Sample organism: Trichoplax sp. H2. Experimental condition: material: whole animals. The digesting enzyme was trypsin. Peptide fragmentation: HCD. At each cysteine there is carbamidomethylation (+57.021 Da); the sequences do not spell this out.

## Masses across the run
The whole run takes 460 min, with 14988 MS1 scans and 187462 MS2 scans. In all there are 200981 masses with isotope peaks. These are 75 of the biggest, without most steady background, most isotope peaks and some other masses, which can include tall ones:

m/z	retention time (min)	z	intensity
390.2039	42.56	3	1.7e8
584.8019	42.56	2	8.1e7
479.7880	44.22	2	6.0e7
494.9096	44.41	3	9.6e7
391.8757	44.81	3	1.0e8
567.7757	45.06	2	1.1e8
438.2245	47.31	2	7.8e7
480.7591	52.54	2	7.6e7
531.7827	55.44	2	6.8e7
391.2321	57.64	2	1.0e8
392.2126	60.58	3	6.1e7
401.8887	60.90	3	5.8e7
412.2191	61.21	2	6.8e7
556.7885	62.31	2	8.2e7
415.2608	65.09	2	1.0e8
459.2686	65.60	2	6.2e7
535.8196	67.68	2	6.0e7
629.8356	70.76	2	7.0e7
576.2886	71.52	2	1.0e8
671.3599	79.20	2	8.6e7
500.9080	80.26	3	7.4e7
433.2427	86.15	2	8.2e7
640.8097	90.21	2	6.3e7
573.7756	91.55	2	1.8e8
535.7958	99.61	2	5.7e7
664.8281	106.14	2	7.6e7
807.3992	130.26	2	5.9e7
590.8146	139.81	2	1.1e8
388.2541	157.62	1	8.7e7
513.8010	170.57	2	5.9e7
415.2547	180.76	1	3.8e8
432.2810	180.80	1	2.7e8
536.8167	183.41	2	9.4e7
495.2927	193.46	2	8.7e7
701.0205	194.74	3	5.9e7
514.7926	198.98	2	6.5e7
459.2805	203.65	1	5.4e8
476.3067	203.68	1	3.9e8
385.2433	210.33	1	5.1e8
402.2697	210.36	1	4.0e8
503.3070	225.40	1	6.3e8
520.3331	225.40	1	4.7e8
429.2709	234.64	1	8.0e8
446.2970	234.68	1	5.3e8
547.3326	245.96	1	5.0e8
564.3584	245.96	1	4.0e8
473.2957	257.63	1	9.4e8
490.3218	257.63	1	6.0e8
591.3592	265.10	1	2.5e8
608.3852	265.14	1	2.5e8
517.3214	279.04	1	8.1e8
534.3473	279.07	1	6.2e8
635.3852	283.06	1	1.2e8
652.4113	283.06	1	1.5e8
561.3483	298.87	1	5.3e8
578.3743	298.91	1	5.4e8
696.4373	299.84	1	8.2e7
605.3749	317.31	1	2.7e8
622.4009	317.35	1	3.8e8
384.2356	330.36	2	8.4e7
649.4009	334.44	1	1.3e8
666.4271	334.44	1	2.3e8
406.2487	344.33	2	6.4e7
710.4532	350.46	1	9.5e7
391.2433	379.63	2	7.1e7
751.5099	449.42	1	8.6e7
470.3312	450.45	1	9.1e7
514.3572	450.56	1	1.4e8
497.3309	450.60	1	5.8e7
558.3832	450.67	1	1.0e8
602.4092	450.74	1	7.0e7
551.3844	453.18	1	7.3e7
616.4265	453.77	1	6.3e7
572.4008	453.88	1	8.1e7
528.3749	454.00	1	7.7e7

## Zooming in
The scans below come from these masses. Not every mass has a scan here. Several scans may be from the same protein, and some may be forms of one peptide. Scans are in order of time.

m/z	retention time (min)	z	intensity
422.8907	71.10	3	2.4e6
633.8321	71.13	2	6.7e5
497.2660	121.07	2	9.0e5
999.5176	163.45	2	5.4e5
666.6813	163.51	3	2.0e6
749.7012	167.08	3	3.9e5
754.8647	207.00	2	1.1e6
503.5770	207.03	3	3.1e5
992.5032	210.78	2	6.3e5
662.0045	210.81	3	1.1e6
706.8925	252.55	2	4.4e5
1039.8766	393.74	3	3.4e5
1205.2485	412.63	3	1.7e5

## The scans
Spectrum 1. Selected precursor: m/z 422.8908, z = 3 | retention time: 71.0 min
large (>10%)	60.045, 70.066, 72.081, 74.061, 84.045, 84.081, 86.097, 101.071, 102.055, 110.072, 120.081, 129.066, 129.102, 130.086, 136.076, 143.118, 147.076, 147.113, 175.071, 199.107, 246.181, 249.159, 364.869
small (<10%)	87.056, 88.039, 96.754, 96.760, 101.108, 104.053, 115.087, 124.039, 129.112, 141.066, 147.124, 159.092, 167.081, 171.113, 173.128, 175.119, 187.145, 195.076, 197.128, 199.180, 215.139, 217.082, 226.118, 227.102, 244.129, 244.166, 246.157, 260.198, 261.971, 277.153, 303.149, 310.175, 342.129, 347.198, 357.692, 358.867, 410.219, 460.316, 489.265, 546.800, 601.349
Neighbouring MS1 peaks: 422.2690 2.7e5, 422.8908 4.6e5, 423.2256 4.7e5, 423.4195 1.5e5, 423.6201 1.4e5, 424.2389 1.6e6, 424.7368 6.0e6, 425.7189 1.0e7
Peaks accounted for: 60.045 is a1, 70.066 is immonium P, 72.081 is immonium V, 74.061 is y1++, 84.045 is immonium E-H2O, 84.081 is immonium K-NH3, 86.097 is immonium L/I, 88.039 is immonium D, 101.108 is immonium K, 102.055 is immonium E, 129.102 is y1-H2O, 130.086 is y1-NH3, 136.076 is immonium Y, 147.076 is a2, 147.113 is y1, 175.071 is b2, 187.145 is internal-TL-CO, 197.128 is internal-TL-H2O, 199.107 is internal-PE-CO, 215.139 is internal-TL, 227.102 is internal-PE, 244.129 is a3, 246.181 is y2, 342.129 is internal-PED, 364.869 is y9+++, 460.316 is y4, 489.265 is y8-H2O++, 546.800 is y9++
ID: SSPEDKYTLVK
Estimated probability: 85%
Runners-up: n/a

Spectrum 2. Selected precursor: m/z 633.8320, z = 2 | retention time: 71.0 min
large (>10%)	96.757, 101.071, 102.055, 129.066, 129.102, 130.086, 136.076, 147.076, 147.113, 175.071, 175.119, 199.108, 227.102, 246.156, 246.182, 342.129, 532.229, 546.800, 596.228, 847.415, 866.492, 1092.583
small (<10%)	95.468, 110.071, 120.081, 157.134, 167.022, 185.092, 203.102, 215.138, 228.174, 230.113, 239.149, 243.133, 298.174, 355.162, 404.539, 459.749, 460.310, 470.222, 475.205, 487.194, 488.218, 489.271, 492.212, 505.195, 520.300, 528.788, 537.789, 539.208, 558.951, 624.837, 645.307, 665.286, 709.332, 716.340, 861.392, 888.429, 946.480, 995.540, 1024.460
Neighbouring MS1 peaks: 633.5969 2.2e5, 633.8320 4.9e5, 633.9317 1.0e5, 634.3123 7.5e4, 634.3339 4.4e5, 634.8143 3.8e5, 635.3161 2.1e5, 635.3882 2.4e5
Same neutral mass as scan 1, at another charge and at about the same time. Recurring here: that scan's b2, y1, y2, y4 and y9++.
Peaks accounted for: 102.055 is immonium E, 129.102 is y1-H2O, 130.086 is y1-NH3, 136.076 is immonium Y, 147.076 is a2, 147.113 is y1, 175.071 is b2, 185.092 is internal-SP, 199.108 is internal-PE-CO, 215.138 is internal-TL, 227.102 is internal-PE, 246.182 is y2, 342.129 is internal-PED, 460.310 is y4, 470.222 is internal-PEDK, 489.271 is y8-H2O++, 537.789 is y9-H2O++, 546.800 is y9++, 866.492 is y7, 995.540 is y8, 1092.583 is y9
ID: SSPEDKYTLVK
Estimated probability: 99%
Runners-up: n/a

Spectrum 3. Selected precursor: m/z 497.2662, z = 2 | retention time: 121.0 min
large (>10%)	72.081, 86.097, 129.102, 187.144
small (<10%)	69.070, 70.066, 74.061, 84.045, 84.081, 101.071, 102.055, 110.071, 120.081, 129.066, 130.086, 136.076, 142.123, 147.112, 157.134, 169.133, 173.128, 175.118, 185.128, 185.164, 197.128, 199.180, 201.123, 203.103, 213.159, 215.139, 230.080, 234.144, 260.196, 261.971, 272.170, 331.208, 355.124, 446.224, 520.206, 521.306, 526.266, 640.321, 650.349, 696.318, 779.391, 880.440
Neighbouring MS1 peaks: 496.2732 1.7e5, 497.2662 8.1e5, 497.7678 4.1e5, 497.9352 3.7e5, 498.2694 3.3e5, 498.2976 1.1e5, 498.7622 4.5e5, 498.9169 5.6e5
Peaks accounted for: 74.061 is immonium T, 84.045 is immonium E-H2O, 84.081 is immonium K-NH3, 86.097 is immonium L/I, 102.055 is immonium E, 120.081 is immonium F, 129.102 is y1-H2O, 130.086 is y1-NH3, 147.112 is y1, 187.144 is a2, 197.128 is b2-H2O, 215.139 is b2, 260.196 is y2, 520.206 is internal-EENF, 521.306 is y4, 650.349 is y5, 779.391 is y6, 880.440 is y7
ID: ITEENFLK
Estimated probability: 99%
Runners-up: n/a

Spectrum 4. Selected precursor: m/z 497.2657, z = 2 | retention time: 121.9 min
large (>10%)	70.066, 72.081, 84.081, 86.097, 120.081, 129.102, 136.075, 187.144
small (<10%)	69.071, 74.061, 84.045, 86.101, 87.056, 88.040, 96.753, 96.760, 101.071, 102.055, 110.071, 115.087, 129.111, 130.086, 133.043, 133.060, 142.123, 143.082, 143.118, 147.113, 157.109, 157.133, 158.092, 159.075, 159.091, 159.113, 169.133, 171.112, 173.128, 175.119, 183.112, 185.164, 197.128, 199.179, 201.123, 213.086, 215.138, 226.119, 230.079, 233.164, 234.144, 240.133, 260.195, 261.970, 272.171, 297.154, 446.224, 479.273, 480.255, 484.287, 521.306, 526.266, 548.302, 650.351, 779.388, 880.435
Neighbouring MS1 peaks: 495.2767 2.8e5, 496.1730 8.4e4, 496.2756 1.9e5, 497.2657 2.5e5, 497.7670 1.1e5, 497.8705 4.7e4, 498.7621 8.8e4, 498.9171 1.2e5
The same precursor as scan 3. Recurring here: that scan's b2, y1, y2, y4, y5, y6 and y7.
Peaks accounted for: 74.061 is immonium T, 84.045 is immonium E-H2O, 84.081 is immonium K-NH3, 86.097 is immonium L/I, 87.056 is immonium N, 102.055 is immonium E, 120.081 is immonium F, 129.102 is y1-H2O, 130.086 is y1-NH3, 147.113 is y1, 187.144 is a2, 197.128 is b2-H2O, 215.138 is b2, 260.195 is y2, 521.306 is y4, 650.351 is y5, 779.388 is y6, 880.435 is y7
ID: ITEENFLK
Estimated probability: 99%
Runners-up: n/a

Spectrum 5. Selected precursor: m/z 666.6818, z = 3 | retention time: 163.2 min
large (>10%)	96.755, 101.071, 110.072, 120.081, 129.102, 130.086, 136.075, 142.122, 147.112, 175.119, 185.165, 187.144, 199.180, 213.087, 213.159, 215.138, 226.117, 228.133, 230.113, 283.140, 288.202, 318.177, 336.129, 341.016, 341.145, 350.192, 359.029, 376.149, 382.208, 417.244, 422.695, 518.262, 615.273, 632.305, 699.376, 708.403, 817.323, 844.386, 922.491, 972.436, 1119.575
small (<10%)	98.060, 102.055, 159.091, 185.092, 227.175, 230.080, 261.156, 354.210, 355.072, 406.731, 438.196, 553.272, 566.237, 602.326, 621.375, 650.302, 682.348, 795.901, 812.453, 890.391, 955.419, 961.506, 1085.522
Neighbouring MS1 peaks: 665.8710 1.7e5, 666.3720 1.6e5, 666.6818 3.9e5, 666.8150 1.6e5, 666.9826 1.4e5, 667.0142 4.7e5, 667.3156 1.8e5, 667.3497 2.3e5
Peaks accounted for: 101.071 is immonium Q, 102.055 is immonium E, 129.102 is y1-H2O, 130.086 is y1-NH3, 147.112 is y1, 187.144 is a2, 215.138 is b2, 261.156 is y2, 283.140 is internal-PGQ, 318.177 is y3, 341.145 is internal-PEN, 350.192 is y7++, 382.208 is internal-PGQV, 406.731 is y8++, 417.244 is y4, 438.196 is internal-PPEN, 518.262 is internal-PPPPE, 553.272 is internal-PGQVGN, 602.326 is y6, 632.305 is internal-PPPPEN, 682.348 is y7-NH3, 699.376 is y7, 812.453 is y8
ID: ITPPPPENPDQLPGQVGNK
Estimated probability: 90%
Runners-up: n/a

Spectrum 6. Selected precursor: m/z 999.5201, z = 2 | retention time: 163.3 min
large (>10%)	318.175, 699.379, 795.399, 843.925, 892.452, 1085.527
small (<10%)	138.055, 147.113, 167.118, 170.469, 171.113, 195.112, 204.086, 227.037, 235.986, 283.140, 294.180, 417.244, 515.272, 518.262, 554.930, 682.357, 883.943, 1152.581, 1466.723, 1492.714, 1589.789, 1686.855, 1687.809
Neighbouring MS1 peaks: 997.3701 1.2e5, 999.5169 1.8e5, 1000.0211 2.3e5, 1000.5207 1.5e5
Same neutral mass as scan 5, at another charge and at about the same time. The peaks in common include scan 5's y1, y3, y4 and y7.
Peaks accounted for: 147.113 is y1, 167.118 is internal-PP-CO, 195.112 is internal-PP, 283.140 is internal-PGQ, 294.180 is b3-H2O, 318.175 is y3, 417.244 is y4, 518.262 is internal-PPPPE, 682.357 is y7-NH3, 699.379 is y7, 795.399 is y15++, 843.925 is y16++, 883.943 is y17-NH3++, 892.452 is y17++, 1152.581 is y11, 1492.714 is y14, 1589.789 is y15, 1686.855 is y16
ID: ITPPPPENPDQLPGQVGNK
Estimated probability: 99%
Runners-up: n/a

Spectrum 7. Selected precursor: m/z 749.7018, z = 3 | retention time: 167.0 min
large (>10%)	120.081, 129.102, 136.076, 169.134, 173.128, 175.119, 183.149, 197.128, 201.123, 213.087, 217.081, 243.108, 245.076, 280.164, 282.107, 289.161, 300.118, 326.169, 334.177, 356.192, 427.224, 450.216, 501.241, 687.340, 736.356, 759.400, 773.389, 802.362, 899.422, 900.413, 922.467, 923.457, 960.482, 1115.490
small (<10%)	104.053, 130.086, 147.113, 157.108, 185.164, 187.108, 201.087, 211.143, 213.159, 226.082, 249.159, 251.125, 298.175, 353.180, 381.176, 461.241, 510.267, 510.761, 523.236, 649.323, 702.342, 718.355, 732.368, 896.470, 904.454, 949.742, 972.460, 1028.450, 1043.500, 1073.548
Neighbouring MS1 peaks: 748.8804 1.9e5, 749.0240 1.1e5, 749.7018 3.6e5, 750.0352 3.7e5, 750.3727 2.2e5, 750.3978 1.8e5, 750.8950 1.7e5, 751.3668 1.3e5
Peaks accounted for: 120.081 is immonium F, 136.076 is immonium Y, 157.108 is y1-H2O, 169.134 is internal-PV-CO, 173.128 is internal-IS-CO, 175.119 is y1, 183.149 is internal-PI-CO, 187.108 is internal-SV, 197.128 is internal-PV, 201.123 is internal-IS, 211.143 is internal-PI, 213.087 is internal-PD, 217.081 is internal-SE, 251.125 is y4++, 280.164 is internal-PIS-H2O, 282.107 is internal-PDS-H2O, 289.161 is y2, 298.175 is internal-PIS, 300.118 is internal-PDS, 326.169 is internal-PVE, 450.216 is y8++, 461.241 is internal-YPIS, 501.241 is y4, 510.267 is b9++, 687.340 is y6, 759.400 is b7, 802.362 is y7, 899.422 is y8, 904.454 is b8-H2O, 922.467 is b8, 1028.450 is y9, 1115.490 is y10
ID: FGTKPVEYPISEPDSVPDNR
Estimated probability: 99%
Runners-up: n/a

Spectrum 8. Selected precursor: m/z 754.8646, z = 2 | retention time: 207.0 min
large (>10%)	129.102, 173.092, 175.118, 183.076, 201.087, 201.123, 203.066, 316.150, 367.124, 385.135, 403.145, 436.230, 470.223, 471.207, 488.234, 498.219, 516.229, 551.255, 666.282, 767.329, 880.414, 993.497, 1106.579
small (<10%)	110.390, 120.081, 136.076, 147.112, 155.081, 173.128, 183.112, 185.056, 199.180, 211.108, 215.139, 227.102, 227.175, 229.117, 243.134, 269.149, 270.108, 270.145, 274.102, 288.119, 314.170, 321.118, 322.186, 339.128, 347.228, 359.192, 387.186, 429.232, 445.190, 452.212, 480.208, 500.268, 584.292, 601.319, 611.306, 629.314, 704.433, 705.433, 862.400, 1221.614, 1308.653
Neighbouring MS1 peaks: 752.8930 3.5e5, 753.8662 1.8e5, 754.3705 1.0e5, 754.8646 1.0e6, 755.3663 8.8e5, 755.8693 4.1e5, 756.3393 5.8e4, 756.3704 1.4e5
Peaks accounted for: 120.081 is immonium F, 173.092 is a2, 175.118 is y1, 183.076 is b2-H2O, 185.056 is internal-SD-H2O, 199.180 is internal-II-CO, 201.087 is b2, 201.123 is internal-DI-CO, 203.066 is internal-SD, 215.139 is internal-LT, 227.175 is internal-II, 229.117 is internal-DI, 270.108 is b3-H2O, 274.102 is internal-ASD, 288.119 is b3, 316.150 is internal-SDI, 322.186 is y2, 385.135 is b4-H2O, 387.186 is internal-ASDI, 403.145 is b4, 429.232 is internal-SDII, 436.230 is y3, 445.190 is internal-LTDD, 488.234 is a5, 498.219 is b5-H2O, 516.229 is b5, 551.255 is y4, 601.319 is a6, 611.306 is y10++, 629.314 is b6, 666.282 is y5, 767.329 is y6, 862.400 is y7-H2O, 880.414 is y7, 993.497 is y8, 1106.579 is y9, 1221.614 is y10
ID: EASDIILTDDNFR
Estimated probability: 99%
Runners-up: n/a

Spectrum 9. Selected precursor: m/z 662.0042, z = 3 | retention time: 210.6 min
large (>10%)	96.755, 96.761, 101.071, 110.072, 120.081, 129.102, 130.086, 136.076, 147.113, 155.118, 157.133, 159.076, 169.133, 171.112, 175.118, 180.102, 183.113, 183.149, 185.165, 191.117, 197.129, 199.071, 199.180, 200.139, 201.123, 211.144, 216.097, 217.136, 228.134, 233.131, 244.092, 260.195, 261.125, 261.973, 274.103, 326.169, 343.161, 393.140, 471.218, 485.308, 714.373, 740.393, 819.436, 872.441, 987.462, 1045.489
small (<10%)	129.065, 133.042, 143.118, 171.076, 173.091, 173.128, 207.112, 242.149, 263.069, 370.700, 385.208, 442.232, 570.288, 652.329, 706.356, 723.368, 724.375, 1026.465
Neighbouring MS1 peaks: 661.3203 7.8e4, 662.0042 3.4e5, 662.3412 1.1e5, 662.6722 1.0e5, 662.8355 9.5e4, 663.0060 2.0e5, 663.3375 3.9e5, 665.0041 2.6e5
Peaks accounted for: 101.071 is immonium Q, 129.102 is y1-H2O, 130.086 is y1-NH3, 147.113 is y1, 200.139 is a2, 228.134 is b2, 260.195 is y2, 274.103 is internal-TGD, 343.161 is internal-QDV, 385.208 is internal-DVVA, 442.232 is internal-QDVV, 471.218 is b4, 485.308 is y5, 570.288 is b5, 652.329 is b6-NH3, 714.373 is y7, 723.368 is b7-NH3, 740.393 is b7, 872.441 is y9, 987.462 is y10
ID: NIQDVVAVTGDGTNDGPALK
Estimated probability: 99%
Runners-up: n/a

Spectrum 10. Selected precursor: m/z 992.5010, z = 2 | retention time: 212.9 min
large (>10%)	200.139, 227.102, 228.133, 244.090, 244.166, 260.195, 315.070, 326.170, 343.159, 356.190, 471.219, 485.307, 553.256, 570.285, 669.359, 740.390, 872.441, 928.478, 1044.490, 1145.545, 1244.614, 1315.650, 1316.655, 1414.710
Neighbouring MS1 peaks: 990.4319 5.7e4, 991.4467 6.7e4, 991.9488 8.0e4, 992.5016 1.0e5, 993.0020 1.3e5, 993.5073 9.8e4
The same neutral mass as scan 9, in a different charge state, but 2 min later. The peaks in common include scan 9's b2, b4, b5, b7, y2, y5 and y9.
Peaks accounted for: 200.139 is a2, 228.133 is b2, 244.090 is internal-QD, 260.195 is y2, 343.159 is internal-QDV, 356.190 is b3, 471.219 is b4, 485.307 is y5, 553.256 is b5-NH3, 570.285 is b5, 669.359 is b6, 740.390 is b7, 872.441 is y9, 1044.490 is y11, 1145.545 is y12, 1244.614 is y13, 1315.650 is y14, 1316.655 is y14 M+1, 1414.710 is y15
ID: NIQDVVAVTGDGTNDGPALK
Estimated probability: 99%
Runners-up: n/a

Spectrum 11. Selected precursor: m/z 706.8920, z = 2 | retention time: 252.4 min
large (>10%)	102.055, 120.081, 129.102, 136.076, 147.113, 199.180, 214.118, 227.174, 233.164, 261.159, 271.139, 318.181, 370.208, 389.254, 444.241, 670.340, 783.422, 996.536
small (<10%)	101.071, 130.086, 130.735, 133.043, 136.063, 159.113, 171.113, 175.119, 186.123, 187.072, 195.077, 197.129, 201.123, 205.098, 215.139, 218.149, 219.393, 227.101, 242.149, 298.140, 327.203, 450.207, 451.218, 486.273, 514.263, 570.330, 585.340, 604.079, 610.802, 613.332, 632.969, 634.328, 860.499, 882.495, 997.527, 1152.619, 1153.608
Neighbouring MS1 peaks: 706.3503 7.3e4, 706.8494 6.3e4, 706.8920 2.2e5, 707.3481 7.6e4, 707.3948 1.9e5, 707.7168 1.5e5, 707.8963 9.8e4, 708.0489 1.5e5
Peaks accounted for: 102.055 is immonium E, 120.081 is immonium F, 129.102 is y1-H2O, 130.086 is y1-NH3, 147.113 is y1, 186.123 is internal-VN-CO, 201.123 is y2-NH3, 205.098 is internal-FG, 214.118 is internal-VN, 218.149 is y2, 227.101 is internal-PE, 233.164 is a2, 261.159 is b2, 271.139 is internal-GVN, 298.140 is internal-PEA, 318.181 is b3, 327.203 is internal-NVI, 370.208 is internal-GVNV, 444.241 is y4, 514.263 is b5-NH3, 613.332 is b6-NH3, 670.340 is y6, 783.422 is y7, 882.495 is y8, 996.536 is y9, 1152.619 is y11
ID: LFGVNVIPEPEAK
Estimated probability: 99%
Runners-up: n/a

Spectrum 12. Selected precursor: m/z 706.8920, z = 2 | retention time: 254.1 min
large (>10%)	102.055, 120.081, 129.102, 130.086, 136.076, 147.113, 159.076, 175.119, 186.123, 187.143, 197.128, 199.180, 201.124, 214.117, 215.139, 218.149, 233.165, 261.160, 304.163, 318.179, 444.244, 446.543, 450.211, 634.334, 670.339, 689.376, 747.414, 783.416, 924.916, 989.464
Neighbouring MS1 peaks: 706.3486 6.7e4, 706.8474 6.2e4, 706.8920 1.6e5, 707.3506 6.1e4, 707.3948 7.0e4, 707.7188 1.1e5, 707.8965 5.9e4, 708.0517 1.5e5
Same precursor as scan 11, but 2 min later. The peaks in common include scan 11's b2, b3, y1, y2, y4, y6 and y7.
Peaks accounted for: 102.055 is immonium E, 120.081 is immonium F, 129.102 is y1-H2O, 130.086 is y1-NH3, 147.113 is y1, 186.123 is internal-VN-CO, 201.124 is y2-NH3, 214.117 is internal-VN, 218.149 is y2, 233.165 is a2, 261.160 is b2, 304.163 is internal-FGV, 318.179 is b3, 444.244 is y4, 670.339 is y6, 783.416 is y7
ID: LFGVNVIPEPEAK
Estimated probability: 99%
Runners-up: n/a

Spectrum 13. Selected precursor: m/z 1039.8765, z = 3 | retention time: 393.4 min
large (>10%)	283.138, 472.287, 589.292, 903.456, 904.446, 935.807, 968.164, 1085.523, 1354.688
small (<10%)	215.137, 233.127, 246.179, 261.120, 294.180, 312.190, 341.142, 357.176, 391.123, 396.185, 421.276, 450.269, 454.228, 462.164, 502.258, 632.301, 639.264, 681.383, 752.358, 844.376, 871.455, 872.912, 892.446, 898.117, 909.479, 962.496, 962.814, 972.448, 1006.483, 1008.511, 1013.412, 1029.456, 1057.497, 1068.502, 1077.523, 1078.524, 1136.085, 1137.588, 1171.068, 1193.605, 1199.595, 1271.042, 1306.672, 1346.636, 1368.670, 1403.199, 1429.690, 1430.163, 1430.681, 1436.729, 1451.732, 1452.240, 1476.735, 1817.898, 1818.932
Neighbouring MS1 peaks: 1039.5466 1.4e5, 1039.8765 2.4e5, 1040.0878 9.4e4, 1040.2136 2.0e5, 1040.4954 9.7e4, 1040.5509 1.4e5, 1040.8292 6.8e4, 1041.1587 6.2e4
Peaks accounted for: 215.137 is b2, 246.179 is y2, 294.180 is b3-H2O, 312.190 is b3, 450.269 is y4, 909.479 is y17++, 935.807 is y26+++, 1136.085 is y21++, 1137.588 is y10, 1354.688 is y25++, 1403.199 is y26++, 1451.732 is y27++, 1452.240 is y27++ M+1, 1476.735 is b28-H2O++
ID: ITPPPPENPDQLPGQVGNKTECALLGFVK as its M+1 isotope
Estimated probability: 90%
Runners-up: n/a

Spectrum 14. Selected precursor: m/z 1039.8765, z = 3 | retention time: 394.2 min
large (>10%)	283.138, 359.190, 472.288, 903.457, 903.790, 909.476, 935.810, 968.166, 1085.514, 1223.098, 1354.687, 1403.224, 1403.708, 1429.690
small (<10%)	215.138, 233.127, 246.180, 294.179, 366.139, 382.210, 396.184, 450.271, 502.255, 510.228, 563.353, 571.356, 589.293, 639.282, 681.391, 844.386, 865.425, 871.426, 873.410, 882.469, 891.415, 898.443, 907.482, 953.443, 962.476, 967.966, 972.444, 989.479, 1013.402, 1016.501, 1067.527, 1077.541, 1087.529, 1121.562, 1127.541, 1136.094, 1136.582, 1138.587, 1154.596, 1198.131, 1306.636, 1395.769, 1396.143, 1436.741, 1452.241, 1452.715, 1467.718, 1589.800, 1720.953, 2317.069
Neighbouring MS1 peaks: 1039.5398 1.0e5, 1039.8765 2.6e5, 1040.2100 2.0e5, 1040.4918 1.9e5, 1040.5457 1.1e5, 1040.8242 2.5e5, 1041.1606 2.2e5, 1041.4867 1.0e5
Peaks accounted for: 215.138 is b2, 246.180 is y2, 294.179 is b3-H2O, 450.271 is y4, 563.353 is y5, 909.476 is y17++, 935.810 is y26+++, 968.166 is y27+++, 1136.094 is y21++, 1354.687 is y25++, 1403.224 is y26++, 1436.741 is y13
ID: ITPPPPENPDQLPGQVGNKTECALLGFVK as its M+1 isotope
Estimated probability: 85%
Runners-up: n/a

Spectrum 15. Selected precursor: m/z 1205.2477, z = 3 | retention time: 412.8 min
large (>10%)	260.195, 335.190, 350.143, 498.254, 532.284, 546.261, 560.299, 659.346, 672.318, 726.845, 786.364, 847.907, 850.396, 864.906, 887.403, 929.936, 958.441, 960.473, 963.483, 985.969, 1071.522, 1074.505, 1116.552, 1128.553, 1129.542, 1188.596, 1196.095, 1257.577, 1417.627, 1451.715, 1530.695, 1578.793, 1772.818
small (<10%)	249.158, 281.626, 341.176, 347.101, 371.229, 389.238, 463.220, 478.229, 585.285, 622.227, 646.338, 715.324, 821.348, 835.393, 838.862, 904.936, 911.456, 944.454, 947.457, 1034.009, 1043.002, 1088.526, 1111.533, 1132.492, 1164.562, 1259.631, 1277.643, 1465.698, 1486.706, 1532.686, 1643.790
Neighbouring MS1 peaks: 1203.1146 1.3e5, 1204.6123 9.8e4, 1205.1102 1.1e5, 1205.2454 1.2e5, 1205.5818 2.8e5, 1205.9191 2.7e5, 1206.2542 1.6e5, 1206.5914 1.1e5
Peaks accounted for: 249.158 is a2, 335.190 is y3, 347.101 is internal-CEG, 350.143 is internal-PHD, 478.229 is internal-SNYI, 498.254 is y4, 546.261 is internal-PHDPV, 585.285 is y5, 659.346 is internal-PHDPVI, 672.318 is y6, 786.364 is y7, 864.906 is b15++, 887.403 is y8, 958.441 is y9, 985.969 is b17++, 1034.009 is b18-NH3++, 1071.522 is y10, 1111.533 is y11-NH3, 1128.553 is y11, 1164.562 is b10, 1257.577 is y12, 1259.631 is b11-H2O, 1277.643 is b11, 1417.627 is y13, 1451.715 is b13, 1530.695 is y14, 1643.790 is y15, 1772.818 is y16
ID: LYPHDPVINDLSSNYIELLCEGIATNSSYTSK
Estimated probability: 99%
Runners-up: n/a

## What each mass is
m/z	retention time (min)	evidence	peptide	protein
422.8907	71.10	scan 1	SSPEDKYTLVK	Calcium-transporting ATPase (B3RY00)
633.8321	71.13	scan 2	SSPEDKYTLVK	Calcium-transporting ATPase (B3RY00)
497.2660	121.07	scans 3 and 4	ITEENFLK	Calcium-transporting ATPase (B3RY00)
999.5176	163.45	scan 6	ITPPPPENPDQLPGQVGNK	Calcium-transporting ATPase (B3RY00)
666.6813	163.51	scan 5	ITPPPPENPDQLPGQVGNK	Calcium-transporting ATPase (B3RY00)
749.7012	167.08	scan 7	FGTKPVEYPISEPDSVPDNR	Calcium-transporting ATPase (B3RY00)
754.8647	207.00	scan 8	EASDIILTDDNFR	Calcium-transporting ATPase (B3RY00)
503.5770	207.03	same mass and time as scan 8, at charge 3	EASDIILTDDNFR	Calcium-transporting ATPase (B3RY00)
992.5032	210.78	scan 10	NIQDVVAVTGDGTNDGPALK	Calcium-transporting ATPase (B3RY00)
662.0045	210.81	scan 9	NIQDVVAVTGDGTNDGPALK	Calcium-transporting ATPase (B3RY00)
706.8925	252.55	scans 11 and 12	LFGVNVIPEPEAK	Calcium-transporting ATPase (B3RY00)
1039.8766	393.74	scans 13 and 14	ITPPPPENPDQLPGQVGNKTECALLGFVK as its M+1 isotope	Calcium-transporting ATPase (B3RY00)
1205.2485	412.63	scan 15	LYPHDPVINDLSSNYIELLCEGIATNSSYTSK	Calcium-transporting ATPase (B3RY00)

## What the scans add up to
- Scans 1, 2, 3, 4, 5, 6, 7, 8, 9, 10, 11, 12, 13, 14 and 15: 9 peptides of Calcium-transporting ATPase (TRIADDRAFT_25320, B3RY00, Trichoplax adhaerens). These scans cover residues 63-75, 432-492, 505-512, 704-714, 721-740, 758-770 and 1008-1027 of its 1038 residues.